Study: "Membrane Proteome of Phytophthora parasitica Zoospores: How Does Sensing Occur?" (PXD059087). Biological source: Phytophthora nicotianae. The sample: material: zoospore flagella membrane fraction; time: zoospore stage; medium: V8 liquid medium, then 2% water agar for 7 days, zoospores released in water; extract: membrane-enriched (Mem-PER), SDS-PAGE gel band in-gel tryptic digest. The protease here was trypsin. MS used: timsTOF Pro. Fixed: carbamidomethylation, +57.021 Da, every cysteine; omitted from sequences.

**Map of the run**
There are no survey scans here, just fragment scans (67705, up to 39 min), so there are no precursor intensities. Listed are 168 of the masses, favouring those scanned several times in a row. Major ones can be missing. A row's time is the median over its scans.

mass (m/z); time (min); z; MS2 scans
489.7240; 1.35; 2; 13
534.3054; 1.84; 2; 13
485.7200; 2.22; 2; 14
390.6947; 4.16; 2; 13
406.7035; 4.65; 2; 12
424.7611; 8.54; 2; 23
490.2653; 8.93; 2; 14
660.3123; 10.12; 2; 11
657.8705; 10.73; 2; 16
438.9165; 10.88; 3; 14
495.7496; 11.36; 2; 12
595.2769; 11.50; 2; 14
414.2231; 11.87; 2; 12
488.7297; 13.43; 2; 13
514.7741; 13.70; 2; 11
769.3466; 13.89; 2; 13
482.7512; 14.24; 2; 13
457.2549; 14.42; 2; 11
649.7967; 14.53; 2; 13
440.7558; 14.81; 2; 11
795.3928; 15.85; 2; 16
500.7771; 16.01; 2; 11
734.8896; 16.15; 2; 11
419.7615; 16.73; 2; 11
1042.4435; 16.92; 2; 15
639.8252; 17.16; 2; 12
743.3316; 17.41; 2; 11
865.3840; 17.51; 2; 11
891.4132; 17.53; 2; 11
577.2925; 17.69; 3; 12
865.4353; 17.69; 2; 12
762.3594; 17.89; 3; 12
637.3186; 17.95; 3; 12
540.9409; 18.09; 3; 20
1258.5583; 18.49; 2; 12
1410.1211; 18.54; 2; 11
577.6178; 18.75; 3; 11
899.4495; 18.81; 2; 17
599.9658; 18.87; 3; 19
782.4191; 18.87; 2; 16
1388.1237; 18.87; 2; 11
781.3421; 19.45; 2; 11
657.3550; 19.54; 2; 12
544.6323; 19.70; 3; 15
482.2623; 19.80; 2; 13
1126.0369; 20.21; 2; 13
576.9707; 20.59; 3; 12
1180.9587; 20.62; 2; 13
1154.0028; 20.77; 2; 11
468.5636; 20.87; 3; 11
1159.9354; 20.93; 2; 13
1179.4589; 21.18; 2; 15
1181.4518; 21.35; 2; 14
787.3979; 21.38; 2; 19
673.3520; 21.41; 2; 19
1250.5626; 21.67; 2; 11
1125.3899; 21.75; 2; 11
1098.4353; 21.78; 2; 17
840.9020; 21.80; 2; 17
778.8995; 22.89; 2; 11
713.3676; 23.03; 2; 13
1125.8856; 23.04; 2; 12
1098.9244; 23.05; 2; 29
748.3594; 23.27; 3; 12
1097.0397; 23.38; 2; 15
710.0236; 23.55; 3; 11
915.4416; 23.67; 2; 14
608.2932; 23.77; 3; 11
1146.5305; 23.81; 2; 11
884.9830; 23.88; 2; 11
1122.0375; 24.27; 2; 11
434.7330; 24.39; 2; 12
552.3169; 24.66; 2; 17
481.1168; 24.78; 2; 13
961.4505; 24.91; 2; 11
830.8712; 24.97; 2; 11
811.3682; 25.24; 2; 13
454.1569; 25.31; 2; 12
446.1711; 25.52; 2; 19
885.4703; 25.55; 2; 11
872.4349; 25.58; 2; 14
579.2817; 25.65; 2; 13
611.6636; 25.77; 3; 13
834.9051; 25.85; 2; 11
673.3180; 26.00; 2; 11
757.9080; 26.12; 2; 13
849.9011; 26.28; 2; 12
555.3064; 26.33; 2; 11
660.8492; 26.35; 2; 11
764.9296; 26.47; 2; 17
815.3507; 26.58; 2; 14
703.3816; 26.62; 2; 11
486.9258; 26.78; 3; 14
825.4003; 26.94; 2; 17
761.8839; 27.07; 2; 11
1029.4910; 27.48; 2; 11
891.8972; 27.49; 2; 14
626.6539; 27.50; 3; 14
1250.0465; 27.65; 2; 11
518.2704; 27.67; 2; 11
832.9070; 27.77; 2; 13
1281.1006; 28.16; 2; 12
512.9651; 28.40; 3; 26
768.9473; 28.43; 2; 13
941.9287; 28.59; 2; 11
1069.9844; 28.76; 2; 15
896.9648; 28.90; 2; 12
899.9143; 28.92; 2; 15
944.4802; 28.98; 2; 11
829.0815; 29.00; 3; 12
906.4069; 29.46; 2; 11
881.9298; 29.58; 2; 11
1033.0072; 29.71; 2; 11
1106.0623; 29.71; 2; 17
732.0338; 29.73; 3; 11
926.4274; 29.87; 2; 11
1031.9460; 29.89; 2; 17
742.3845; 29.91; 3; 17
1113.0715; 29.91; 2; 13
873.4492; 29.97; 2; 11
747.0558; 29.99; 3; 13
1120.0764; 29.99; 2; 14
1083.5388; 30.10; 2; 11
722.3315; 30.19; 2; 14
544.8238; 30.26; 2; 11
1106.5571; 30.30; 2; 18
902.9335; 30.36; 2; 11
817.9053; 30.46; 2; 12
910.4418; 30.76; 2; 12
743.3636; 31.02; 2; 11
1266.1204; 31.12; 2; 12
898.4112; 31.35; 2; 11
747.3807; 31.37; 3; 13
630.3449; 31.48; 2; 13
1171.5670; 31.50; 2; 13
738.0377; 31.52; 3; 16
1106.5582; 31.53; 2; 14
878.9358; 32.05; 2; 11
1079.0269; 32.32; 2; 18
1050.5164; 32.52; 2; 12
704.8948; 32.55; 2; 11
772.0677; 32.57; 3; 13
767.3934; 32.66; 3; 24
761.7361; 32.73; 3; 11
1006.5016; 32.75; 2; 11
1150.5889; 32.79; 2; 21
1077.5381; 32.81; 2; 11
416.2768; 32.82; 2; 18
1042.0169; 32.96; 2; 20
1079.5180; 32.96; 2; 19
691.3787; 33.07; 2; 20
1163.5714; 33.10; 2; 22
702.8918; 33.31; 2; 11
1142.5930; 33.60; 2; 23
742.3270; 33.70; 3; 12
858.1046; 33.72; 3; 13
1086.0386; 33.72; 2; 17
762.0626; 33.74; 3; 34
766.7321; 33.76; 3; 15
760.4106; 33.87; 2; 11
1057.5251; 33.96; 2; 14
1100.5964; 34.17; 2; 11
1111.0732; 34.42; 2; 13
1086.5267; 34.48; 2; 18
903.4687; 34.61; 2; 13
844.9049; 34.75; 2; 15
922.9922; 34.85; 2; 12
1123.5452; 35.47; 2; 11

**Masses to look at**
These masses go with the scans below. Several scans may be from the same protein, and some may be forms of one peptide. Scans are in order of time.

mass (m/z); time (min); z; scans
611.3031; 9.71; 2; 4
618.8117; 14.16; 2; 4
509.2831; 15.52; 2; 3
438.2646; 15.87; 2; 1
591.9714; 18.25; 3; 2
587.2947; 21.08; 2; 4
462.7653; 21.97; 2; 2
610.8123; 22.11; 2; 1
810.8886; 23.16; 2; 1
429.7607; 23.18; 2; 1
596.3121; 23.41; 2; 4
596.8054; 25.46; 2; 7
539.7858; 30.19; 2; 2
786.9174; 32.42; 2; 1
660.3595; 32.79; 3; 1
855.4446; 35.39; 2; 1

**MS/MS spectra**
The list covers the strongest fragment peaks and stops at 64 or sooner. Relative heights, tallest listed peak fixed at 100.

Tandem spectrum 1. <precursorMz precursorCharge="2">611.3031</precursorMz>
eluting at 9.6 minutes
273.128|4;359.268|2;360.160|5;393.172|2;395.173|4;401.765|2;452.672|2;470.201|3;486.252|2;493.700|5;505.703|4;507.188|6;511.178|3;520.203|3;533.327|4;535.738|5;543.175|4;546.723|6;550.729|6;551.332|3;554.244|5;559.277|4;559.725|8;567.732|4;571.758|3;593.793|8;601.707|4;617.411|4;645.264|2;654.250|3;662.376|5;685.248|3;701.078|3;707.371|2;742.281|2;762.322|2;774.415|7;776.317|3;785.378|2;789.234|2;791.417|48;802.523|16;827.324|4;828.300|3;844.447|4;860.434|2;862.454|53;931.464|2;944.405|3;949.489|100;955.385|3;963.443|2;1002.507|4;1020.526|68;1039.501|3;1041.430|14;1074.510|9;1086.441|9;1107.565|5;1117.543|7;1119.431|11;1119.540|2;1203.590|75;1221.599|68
Fragment ions:
359.27  y3 +VIK
533.33  y5 +SS
662.38  y6 +E
791.42  y7 +E
862.45  y8 +A
949.49  y9 +S
1020.53  y10 +A
1107.57  y11 +S
360.16  b4
776.32  b8
844.45  y8-H2O
931.46  y9-H2O
1002.51  y10-H2O
944.41  b10-H2O
1221.60  prec
Candidate peptides:
1. NSASAEESSVIK	99%

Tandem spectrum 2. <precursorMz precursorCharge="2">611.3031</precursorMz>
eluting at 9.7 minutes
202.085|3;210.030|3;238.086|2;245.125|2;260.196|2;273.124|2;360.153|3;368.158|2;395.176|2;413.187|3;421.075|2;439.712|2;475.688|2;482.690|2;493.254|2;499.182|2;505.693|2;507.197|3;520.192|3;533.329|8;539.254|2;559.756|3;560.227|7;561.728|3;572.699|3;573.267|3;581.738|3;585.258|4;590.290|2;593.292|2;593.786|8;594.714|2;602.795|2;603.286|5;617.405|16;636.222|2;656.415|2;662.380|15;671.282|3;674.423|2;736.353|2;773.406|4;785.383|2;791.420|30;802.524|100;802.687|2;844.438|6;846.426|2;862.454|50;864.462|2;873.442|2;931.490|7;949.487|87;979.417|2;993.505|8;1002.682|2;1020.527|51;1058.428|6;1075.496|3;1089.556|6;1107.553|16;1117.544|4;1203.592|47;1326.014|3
The same precursor as scan 1 and at about the same time. Recurring here: scan 1's b4, y5, y6, y7, y8, y9, y10 and y11.
Fragment ions:
260.20  y2 +IK
533.33  y5 +SSV
662.38  y6 +E
791.42  y7 +E
862.45  y8 +A
949.49  y9 +S
1020.53  y10 +A
1107.55  y11 +S
202.09  b2 +NS
273.12  b3 +A
360.15  b4 +S
560.23  b6 +AE
1075.50  b11
773.41  y7-H2O
844.44  y8-H2O
931.49  y9-H2O
1089.56  y11-H2O
245.13  a3
602.80  prec-NH3^2
Candidate peptides:
1. NSASAEESSVIK	99%

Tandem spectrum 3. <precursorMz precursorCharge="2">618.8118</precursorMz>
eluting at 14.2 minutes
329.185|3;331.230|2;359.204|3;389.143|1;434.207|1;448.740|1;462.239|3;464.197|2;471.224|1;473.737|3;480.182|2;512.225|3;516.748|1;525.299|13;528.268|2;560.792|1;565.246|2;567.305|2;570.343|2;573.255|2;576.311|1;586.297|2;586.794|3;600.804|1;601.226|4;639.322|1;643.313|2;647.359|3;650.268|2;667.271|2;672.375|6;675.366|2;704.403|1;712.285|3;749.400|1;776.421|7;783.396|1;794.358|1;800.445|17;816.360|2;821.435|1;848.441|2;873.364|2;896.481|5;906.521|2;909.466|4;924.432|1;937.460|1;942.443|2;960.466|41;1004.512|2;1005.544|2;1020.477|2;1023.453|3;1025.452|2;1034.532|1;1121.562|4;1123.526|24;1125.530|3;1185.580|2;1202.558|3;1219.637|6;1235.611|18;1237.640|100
Fragment ions:
331.23  y3 +IAK
672.38  y6 +M[Oxidation]PP
800.45  y7 +Q
960.47  y8 +C
1123.53  y9 +Y
565.25  b4
712.29  b5 +M[Oxidation]
783.40  y7-NH3
Candidate peptides:
1. LYCQM[Oxidation]PPIAK	99%

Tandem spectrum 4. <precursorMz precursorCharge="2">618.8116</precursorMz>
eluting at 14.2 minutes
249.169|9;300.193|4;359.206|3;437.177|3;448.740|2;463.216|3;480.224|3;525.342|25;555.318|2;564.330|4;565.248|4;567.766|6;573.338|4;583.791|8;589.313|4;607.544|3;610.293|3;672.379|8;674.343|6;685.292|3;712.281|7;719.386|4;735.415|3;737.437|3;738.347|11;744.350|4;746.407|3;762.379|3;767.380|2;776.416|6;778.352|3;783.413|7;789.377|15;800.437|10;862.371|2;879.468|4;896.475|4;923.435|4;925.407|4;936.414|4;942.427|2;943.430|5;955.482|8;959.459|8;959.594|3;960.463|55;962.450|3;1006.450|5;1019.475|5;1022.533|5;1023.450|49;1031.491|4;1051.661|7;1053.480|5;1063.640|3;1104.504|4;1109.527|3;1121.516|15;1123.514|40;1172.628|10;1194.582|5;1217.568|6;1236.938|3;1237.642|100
The same precursor as scan 3 and at about the same time. Shared peaks include scan 3's b4, b5, y6, y7 and y8.
Fragment ions:
525.34  y5
672.38  y6 +M[Oxidation]
800.44  y7 +Q
960.46  y8 +C
565.25  b4
712.28  b5 +M[Oxidation]
1019.48  b8 +PPI
783.41  y7-NH3
896.48  y8-CH4SO
943.43  y8-NH3
610.29  prec-NH3^2
Candidate peptides:
1. LYCQM[Oxidation]PPIAK	99%

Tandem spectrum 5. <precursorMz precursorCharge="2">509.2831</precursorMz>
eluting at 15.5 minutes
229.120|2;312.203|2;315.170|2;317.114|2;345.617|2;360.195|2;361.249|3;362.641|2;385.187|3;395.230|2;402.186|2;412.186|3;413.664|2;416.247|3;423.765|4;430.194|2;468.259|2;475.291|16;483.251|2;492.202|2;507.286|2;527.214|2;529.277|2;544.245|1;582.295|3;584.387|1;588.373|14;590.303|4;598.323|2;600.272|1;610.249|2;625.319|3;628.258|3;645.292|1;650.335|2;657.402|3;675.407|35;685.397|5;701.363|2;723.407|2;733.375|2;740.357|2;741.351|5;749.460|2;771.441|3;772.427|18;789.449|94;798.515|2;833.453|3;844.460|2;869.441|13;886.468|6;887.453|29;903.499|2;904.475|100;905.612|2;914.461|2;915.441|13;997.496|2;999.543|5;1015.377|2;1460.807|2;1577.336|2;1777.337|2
Fragment ions:
361.25  y3 +TLK
475.29  y4 +N
588.37  y5 +L
675.41  y6 +S
789.45  y7 +N
395.23  y7^2
904.48  y8 +D
229.12  b2 +LD
430.19  b4 +NS
657.40  y6-H2O
771.44  y7-H2O
772.43  y7-NH3
886.47  y8-H2O
887.45  y8-NH3
412.19  b4-H2O
740.36  b7-H2O
741.35  b7-NH3
315.17  a3
Candidate peptides:
1. LDNSLNTLK	99%

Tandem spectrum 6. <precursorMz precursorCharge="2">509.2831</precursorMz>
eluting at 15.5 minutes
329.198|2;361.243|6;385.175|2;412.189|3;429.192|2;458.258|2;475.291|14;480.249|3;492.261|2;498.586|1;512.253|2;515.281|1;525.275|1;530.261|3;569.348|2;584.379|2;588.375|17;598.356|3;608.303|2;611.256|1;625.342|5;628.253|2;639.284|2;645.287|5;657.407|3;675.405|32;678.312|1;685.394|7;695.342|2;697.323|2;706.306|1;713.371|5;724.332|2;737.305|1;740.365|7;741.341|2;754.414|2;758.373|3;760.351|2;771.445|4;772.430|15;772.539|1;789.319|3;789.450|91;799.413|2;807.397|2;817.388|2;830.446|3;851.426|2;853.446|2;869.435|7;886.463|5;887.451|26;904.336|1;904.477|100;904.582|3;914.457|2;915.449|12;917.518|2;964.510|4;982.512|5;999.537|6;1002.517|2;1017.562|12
Same precursor as scan 5 and at about the same time. Recurring here: scan 5's y3, y4, y5, y6, y7 and y8.
Fragment ions:
361.24  y3 +TLK
475.29  y4 +N
588.38  y5 +L
675.41  y6 +S
789.45  y7 +N
904.48  y8 +D
758.37  b7
458.26  y4-NH3
329.20  y6-H2O^2
771.45  y7-H2O
772.43  y7-NH3
886.46  y8-H2O
887.45  y8-NH3
412.19  b4-H2O
525.28  b5-H2O
740.37  b7-H2O
741.34  b7-NH3
853.45  b8-H2O
1017.56  prec
Candidate peptides:
1. LDNSLNTLK	99%

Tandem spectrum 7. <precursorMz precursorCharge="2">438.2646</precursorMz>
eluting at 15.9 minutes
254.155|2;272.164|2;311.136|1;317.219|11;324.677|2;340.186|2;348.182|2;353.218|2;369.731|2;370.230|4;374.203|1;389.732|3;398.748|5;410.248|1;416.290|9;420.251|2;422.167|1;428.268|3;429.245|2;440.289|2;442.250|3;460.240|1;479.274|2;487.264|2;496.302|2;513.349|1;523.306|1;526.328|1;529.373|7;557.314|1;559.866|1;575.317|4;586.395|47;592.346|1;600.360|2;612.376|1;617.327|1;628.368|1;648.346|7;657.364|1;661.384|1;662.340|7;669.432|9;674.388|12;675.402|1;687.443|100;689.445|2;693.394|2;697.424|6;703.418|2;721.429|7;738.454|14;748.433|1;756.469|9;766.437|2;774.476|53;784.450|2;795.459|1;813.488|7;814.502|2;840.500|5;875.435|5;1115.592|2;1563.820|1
Fragment ions:
317.22  y3 +GLK
416.29  y4 +V
529.37  y5 +L
586.40  y6 +G
687.44  y7 +T
774.48  y8 +S
460.24  b5
669.43  y7-H2O
756.47  y8-H2O
272.16  internal-TGL
Candidate peptides:
1. TSTGLVGLK	99%

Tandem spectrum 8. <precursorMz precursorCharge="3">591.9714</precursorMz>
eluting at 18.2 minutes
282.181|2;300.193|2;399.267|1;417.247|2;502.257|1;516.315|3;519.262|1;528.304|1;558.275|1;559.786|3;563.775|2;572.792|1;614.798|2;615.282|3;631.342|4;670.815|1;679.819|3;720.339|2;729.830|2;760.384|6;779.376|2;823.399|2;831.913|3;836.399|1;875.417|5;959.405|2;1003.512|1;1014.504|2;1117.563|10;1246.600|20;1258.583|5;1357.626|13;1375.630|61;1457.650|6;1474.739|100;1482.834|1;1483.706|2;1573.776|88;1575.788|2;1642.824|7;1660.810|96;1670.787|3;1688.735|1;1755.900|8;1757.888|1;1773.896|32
Fragment ions:
417.25  y3 +IER
516.32  y4 +V
631.34  y5 +D
760.38  y6 +E
875.42  y7 +D
1003.51  y8 +K
502.26  y8^2
1117.56  y9 +N
1246.60  y10 +E
1375.63  y11 +E
1573.78  y13 +VV
1660.81  y14 +S
300.19  b3 +LSV
399.27  b4 +V
528.30  b5 +E
1014.50  b9
1258.58  b11 +ED
614.80  y10-H2O^2
615.28  y10-NH3^2
679.82  y11-NH3^2
282.18  b3-H2O
563.78  b10-NH3^2
670.82  b12-NH3^2
1773.90  prec
Candidate peptides:
1. LSVVEENKDEDVIER	99%

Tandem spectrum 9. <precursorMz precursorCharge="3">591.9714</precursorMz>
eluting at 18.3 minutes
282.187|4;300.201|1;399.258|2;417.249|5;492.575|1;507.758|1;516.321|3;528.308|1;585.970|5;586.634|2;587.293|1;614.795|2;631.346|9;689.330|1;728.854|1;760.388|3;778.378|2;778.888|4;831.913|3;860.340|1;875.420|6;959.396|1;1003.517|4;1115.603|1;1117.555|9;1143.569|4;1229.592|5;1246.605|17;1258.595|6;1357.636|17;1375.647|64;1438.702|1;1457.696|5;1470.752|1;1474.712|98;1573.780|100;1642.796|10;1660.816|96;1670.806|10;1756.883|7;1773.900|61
The same precursor as scan 8 and at about the same time. The peaks in common include that scan's y6, y7, y8, y9, y10, y11, y13 and y14.
Fragment ions:
417.25  y3 +IER
516.32  y4 +V
631.35  y5 +D
760.39  y6 +E
875.42  y7 +D
1003.52  y8 +K
1117.56  y9 +N
1246.61  y10 +E
1375.65  y11 +E
1474.71  y12 +V
1573.78  y13 +V
1660.82  y14 +S
399.26  b4
528.31  b5 +E
507.76  b9^2
1143.57  b10 +E
1258.60  b11 +D
1470.75  b13 +VI
1229.59  y10-NH3
614.80  y10-H2O^2
1457.70  y12-NH3
728.85  y12-H2O^2
778.38  y13-H2O^2
778.89  y13-NH3^2
1642.80  y14-H2O
282.19  b3-H2O
585.97  prec-H2O^3
1773.90  prec
Candidate peptides:
1. LSVVEENKDEDVIER	99%

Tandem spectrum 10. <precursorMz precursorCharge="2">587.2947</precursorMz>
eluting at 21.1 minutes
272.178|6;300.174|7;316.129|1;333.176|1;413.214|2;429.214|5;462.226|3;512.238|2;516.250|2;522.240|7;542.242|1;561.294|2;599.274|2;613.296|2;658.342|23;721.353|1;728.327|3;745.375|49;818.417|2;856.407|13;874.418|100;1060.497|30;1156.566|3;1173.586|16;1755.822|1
Fragment ions:
333.18  y3 +ADK
462.23  y4 +E
561.29  y5 +V
658.34  y6 +P
745.38  y7 +S
874.42  y8 +E
1060.50  y9 +W
300.17  b2 +LW
429.21  b3 +E
516.25  b4 +S
613.30  b5 +P
856.41  y8-H2O
522.24  y9-NH3^2
272.18  a2
1173.59  prec
316.13  internal-WE
512.24  internal-PVEAD
Candidate peptides:
1. LWESPVEADK	99%

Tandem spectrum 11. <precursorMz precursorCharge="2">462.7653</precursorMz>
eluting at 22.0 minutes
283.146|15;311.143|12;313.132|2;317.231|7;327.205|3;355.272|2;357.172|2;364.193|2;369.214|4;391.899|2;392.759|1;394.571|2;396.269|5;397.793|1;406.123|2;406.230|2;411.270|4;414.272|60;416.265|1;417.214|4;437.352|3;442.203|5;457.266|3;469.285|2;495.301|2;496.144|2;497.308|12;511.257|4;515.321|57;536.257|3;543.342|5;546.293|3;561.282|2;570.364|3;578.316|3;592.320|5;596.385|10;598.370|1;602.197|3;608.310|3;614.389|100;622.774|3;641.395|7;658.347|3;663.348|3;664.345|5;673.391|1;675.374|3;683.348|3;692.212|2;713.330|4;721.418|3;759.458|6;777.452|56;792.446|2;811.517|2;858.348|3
Fragment ions:
414.27  y4
515.32  y5 +T
614.39  y6 +V
777.45  y7 +Y
311.14  b2 +FY
511.26  b4 +VT
608.31  b5 +P
497.31  y5-H2O
283.15  a2
369.21  internal-TPIG
Candidate peptides:
1. FYVTPIGK	99%

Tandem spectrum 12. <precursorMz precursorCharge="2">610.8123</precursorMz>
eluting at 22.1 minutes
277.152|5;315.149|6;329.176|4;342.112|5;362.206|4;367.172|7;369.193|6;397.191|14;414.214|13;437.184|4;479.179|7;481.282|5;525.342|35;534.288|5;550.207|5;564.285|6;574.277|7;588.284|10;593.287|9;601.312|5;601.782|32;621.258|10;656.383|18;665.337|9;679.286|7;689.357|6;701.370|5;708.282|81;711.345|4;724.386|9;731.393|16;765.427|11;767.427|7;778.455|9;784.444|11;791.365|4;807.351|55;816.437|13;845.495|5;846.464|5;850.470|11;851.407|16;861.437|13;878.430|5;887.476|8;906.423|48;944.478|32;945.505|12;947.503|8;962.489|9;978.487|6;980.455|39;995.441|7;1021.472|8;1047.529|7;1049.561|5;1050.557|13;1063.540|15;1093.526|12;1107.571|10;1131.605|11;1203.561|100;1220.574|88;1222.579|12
Against scan 4, this peptide measures about 16.00 Da lighter. Shared peaks include scan 4's y5. Shifted by that mass: scan 4's y6 to 656.38, y7 to 784.44, y8 to 944.48.
Fragment ions:
525.34  y5
656.38  y6 +M
784.44  y7 +Q
944.48  y8 +C
277.15  b2 +LY
437.18  b3 +C
767.43  y7-NH3
Candidate peptides:
1. LYCQMPPIAK	90%

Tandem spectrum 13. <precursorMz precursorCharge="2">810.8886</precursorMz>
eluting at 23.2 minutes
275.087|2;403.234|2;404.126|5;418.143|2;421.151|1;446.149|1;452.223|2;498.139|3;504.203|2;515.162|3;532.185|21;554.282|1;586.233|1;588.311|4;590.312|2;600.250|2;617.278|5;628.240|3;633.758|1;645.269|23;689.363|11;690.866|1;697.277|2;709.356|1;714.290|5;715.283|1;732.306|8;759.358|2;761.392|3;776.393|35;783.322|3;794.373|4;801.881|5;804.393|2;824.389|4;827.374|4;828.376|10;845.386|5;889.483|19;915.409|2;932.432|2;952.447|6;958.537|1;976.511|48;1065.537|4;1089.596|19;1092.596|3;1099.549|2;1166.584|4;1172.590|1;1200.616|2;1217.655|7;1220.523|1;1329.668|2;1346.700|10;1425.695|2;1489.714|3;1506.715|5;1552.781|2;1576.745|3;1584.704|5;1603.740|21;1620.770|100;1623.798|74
Fragment ions:
403.23  y3 +IDR
588.31  y5 +NA
689.36  y6 +T
776.39  y7 +S
889.48  y8 +L
976.51  y9 +S
1089.60  y10 +L
1217.66  y11 +Q
1346.70  y12 +E
404.13  b3 +NCE
532.19  b4 +Q
645.27  b5 +L
732.31  b6 +S
845.39  b7 +L
1329.67  y12-NH3
1489.71  y13-NH3
515.16  b4-NH3
628.24  b5-NH3
714.29  b6-H2O
827.37  b7-H2O
617.28  a5
801.88  prec-H2O^2
1620.77  prec
418.14  internal-CEQ
Candidate peptides:
1. NCEQLSLSTNAIDR	99%

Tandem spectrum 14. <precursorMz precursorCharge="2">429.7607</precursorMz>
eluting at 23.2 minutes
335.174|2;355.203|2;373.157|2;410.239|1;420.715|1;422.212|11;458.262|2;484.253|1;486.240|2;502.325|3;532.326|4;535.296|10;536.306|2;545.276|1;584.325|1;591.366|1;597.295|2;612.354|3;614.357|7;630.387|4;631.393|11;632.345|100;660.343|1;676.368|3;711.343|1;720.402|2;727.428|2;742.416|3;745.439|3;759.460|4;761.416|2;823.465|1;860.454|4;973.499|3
Fragment ions:
335.17  y3 +GMK
422.21  y4 +S
535.30  y5 +L
632.35  y6 +P
745.44  y7 +I
727.43  y7-H2O
355.20  internal-PLSG
486.24  internal-PLSGM
Candidate peptides:
1. LIPLSGMK	95%

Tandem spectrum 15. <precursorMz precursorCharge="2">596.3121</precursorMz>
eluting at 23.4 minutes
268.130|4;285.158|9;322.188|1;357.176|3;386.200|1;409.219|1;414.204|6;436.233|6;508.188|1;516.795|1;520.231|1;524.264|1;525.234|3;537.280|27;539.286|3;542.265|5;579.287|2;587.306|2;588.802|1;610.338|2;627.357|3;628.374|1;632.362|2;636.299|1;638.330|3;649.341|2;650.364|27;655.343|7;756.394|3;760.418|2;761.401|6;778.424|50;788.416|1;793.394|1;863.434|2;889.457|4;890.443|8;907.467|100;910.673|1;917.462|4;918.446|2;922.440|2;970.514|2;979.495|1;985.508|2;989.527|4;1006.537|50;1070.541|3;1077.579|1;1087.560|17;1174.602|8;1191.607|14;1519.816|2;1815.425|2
Fragment ions:
322.19  y2 +FR
436.23  y3 +N
537.28  y4 +T
650.36  y5 +I
778.42  y6 +Q
907.47  y7 +E
1006.54  y8 +V
1077.58  y9 +A
539.29  y9^2
285.16  b3 +NAV
414.20  b4 +E
542.27  b5 +Q
655.34  b6 +I
756.39  b7 +T
632.36  y5-H2O
760.42  y6-H2O
761.40  y6-NH3
889.46  y7-H2O
890.44  y7-NH3
268.13  b3-NH3
525.23  b5-NH3
587.31  prec-H2O^2
357.18  internal-VEQ
Candidate peptides:
1. NAVEQITNFR	99%

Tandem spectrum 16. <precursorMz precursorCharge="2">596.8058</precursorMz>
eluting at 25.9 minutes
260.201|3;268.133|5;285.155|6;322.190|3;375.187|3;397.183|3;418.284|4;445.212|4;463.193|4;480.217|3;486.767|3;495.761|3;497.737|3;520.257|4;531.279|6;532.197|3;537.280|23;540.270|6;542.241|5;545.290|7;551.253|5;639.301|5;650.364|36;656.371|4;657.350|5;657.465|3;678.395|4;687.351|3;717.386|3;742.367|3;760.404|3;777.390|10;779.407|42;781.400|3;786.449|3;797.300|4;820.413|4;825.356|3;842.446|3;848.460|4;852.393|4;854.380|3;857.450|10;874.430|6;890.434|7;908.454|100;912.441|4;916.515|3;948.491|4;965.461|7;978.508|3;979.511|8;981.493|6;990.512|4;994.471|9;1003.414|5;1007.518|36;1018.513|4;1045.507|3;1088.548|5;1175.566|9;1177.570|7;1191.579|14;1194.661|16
Against scan 15, this peptide measures about 0.99 Da heavier. Recurring here: that scan's b3, y2, y4 and y5. Shifted by that mass: scan 15's y6 to 779.41, y7 to 908.45, y8 to 1007.52.
Fragment ions:
322.19  y2 +FR
537.28  y4 +TN
650.36  y5 +I
779.41  y6 +Q[Deamidated]
908.45  y7 +E
1007.52  y8 +V
285.16  b3 +NAV
520.26  y4-NH3
890.43  y7-H2O
268.13  b3-NH3
639.30  b6-NH3
Candidate peptides:
1. NAVEQ[Deamidated]ITNFR	99%

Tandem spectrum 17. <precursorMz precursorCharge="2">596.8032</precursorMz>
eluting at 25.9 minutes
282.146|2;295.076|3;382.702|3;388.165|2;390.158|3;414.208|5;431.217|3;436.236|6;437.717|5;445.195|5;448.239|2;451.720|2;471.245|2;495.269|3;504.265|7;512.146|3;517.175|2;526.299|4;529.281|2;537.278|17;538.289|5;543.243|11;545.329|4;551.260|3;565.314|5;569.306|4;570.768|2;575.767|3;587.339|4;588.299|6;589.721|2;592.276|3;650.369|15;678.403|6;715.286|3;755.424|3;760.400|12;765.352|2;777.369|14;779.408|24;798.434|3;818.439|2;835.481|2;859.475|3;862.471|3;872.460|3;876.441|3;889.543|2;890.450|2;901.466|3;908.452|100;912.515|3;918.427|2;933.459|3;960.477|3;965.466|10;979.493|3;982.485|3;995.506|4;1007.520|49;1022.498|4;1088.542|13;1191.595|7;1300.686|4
Same precursor as scan 16 and at about the same time. Shared peaks include that scan's y4, y5, y6, y7 and y8.
Fragment ions:
436.24  y3 +NFR
537.28  y4 +T
650.37  y5 +I
779.41  y6 +Q[Deamidated]
908.45  y7 +E
1007.52  y8 +V
504.27  y8^2
543.24  b5
890.45  y7-H2O
471.25  internal-VEQ[Deamidated]I
Candidate peptides:
1. NAVEQ[Deamidated]ITNFR	99%

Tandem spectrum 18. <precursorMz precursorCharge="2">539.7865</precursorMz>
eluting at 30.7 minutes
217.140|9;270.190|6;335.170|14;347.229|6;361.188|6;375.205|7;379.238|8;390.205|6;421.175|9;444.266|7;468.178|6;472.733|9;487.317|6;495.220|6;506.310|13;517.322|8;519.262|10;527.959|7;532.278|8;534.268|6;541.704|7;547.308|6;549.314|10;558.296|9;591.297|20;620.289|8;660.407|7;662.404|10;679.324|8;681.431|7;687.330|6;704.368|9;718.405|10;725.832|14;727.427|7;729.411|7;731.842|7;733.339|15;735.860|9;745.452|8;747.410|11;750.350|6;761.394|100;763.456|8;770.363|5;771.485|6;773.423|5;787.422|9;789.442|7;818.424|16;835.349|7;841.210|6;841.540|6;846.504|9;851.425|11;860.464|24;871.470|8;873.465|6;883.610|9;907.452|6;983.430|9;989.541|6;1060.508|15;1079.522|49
Fragment ions:
534.27  y4
591.30  y5 +G
704.37  y6 +I
761.39  y7 +G
860.46  y8 +V
375.21  b4
789.44  b8
Candidate peptides:
1. AFVGIGFPDR	99%

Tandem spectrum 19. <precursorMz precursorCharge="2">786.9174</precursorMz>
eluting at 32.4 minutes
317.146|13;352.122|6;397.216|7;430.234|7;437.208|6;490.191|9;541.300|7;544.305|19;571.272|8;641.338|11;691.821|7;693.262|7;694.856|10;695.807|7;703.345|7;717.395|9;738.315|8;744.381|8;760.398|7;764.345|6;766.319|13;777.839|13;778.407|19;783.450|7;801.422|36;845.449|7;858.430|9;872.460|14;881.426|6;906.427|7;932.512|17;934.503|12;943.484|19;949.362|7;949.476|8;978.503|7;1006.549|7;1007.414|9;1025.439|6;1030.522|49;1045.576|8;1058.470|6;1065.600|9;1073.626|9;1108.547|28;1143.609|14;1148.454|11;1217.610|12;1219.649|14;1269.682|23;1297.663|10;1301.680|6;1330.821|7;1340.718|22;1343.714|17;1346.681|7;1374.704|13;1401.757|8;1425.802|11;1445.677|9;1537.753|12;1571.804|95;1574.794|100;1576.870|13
Fragment ions:
801.42  y6
872.46  y7 +A
943.48  y8 +A
1030.52  y9 +S
1143.61  y10 +I
1343.71  y12 +SL
317.15  b3 +TQS
430.23  b4 +L
778.41  prec-NH3^2
Candidate peptides:
1. TQSLISAAPEWELK	99%

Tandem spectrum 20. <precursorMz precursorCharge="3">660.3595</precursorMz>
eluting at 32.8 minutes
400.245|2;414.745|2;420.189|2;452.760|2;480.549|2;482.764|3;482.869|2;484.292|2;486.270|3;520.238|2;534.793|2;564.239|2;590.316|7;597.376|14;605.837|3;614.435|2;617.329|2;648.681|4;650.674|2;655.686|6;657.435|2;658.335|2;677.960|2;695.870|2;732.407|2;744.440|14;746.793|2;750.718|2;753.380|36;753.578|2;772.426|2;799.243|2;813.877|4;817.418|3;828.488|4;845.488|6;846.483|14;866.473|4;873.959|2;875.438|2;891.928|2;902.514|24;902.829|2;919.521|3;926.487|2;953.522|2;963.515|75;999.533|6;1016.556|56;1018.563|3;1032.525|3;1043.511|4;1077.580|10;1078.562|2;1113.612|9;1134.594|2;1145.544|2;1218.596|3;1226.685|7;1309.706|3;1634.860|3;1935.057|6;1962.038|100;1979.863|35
Fragment ions:
590.32  y5
753.38  y6 +Y
866.47  y7 +I
963.52  y8 +P
1134.59  y10 +GN
484.29  b4
597.38  b5 +L
744.44  b6 +F
845.49  b7 +T
902.51  b8 +G
1016.56  b9 +N
1113.61  b10 +P
1226.69  b11 +I
1218.60  y11-NH3
999.53  b9-NH3
420.19  internal-FTGN
520.24  internal-IYEN
Candidate peptides:
1. LRDVLFTGNPIYENLSK	99%

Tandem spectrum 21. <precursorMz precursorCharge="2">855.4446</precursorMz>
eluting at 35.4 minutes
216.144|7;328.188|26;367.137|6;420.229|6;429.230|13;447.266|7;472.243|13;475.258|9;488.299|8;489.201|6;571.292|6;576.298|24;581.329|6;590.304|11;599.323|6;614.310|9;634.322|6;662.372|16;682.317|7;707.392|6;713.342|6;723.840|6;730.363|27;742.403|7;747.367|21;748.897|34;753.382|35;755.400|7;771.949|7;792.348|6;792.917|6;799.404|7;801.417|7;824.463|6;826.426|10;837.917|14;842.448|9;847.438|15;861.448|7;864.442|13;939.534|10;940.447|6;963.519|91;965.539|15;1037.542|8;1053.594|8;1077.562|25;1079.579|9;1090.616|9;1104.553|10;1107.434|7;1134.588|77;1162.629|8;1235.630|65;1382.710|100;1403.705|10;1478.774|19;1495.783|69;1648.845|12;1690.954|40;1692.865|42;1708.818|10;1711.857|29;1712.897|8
Compared with scan 20, this peptide measures about 269.18 Da lighter. The peaks in common include scan 20's y6, y8 and y10. Moved by the same mass: scan 20's b5 to 328.19 (b3 here), b6 to 475.26 (b4 here), b7 to 576.30 (b5 here), b9 to 747.37 (b7 here).
Fragment ions:
753.38  y6
963.52  y8 +PI
1077.56  y9 +N
1134.59  y10 +G
1235.63  y11 +T
1382.71  y12 +F
1495.78  y13 +L
328.19  b3 +DVL
475.26  b4 +F
576.30  b5 +T
747.37  b7 +GN
1478.77  y13-NH3
Candidate peptides:
1. DVLFTGNPIYENLSK	99%

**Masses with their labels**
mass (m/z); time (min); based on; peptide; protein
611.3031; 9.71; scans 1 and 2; NSASAEESSVIK; Dynein axonemal light chain 1 (A0A0W8D9Z7)
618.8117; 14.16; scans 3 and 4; LYCQM[Oxidation]PPIAK; Dynein axonemal light chain 1 (A0A0W8D9Z7)
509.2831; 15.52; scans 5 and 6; LDNSLNTLK; Dynein axonemal light chain 1 (A0A0W8D9Z7)
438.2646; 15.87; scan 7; TSTGLVGLK; NADH dehydrogenase 1 alpha subcomplex subunit 5 (W2G5D4)
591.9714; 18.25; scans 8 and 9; LSVVEENKDEDVIER; NADH dehydrogenase 1 alpha subcomplex subunit 5 (W2G5D4)
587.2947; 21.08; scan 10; LWESPVEADK; NADH dehydrogenase 1 alpha subcomplex subunit 5 (W2G5D4)
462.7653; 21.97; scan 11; FYVTPIGK; Small cysteine rich protein (A0A0W8D3X5)
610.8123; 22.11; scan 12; LYCQMPPIAK; Dynein axonemal light chain 1 (A0A0W8D9Z7)
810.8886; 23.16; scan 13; NCEQLSLSTNAIDR; Dynein axonemal light chain 1 (A0A0W8D9Z7)
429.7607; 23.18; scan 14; LIPLSGMK; Dynein axonemal light chain 1 (A0A0W8D9Z7)
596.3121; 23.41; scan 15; NAVEQITNFR; NADH dehydrogenase 1 alpha subcomplex subunit 5 (W2G5D4)
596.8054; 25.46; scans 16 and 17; NAVEQ[Deamidated]ITNFR; NADH dehydrogenase 1 alpha subcomplex subunit 5 (W2G5D4)
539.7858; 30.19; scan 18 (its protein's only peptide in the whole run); AFVGIGFPDR; NECAP PHear domain-containing protein (W2NGX9) (rests on one peptide)
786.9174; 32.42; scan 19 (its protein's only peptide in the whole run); TQSLISAAPEWELK; Phorbol-ester/DAG-type domain-containing protein (W2J0W5) (rests on one peptide)
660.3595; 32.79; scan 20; LRDVLFTGNPIYENLSK; Dynein axonemal light chain 1 (A0A0W8D9Z7)
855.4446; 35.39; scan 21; DVLFTGNPIYENLSK; Dynein axonemal light chain 1 (A0A0W8D9Z7)

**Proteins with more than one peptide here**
- Scans 1, 2, 3, 4, 5, 6, 12, 13, 14, 20 and 21: 7 peptides of Dynein axonemal light chain 1 (AM588_10004012, A0A0W8D9Z7). These scans cover residues 230-282 and 354-370 of its 403 residues.
- Scans 7, 8, 9, 10, 15, 16 and 17: 4 peptides of NADH dehydrogenase 1 alpha subcomplex subunit 5 (AM587_10011165, W2G5D4). These scans cover residues 14-22, 54-78 and 107-116 of its 116 residues.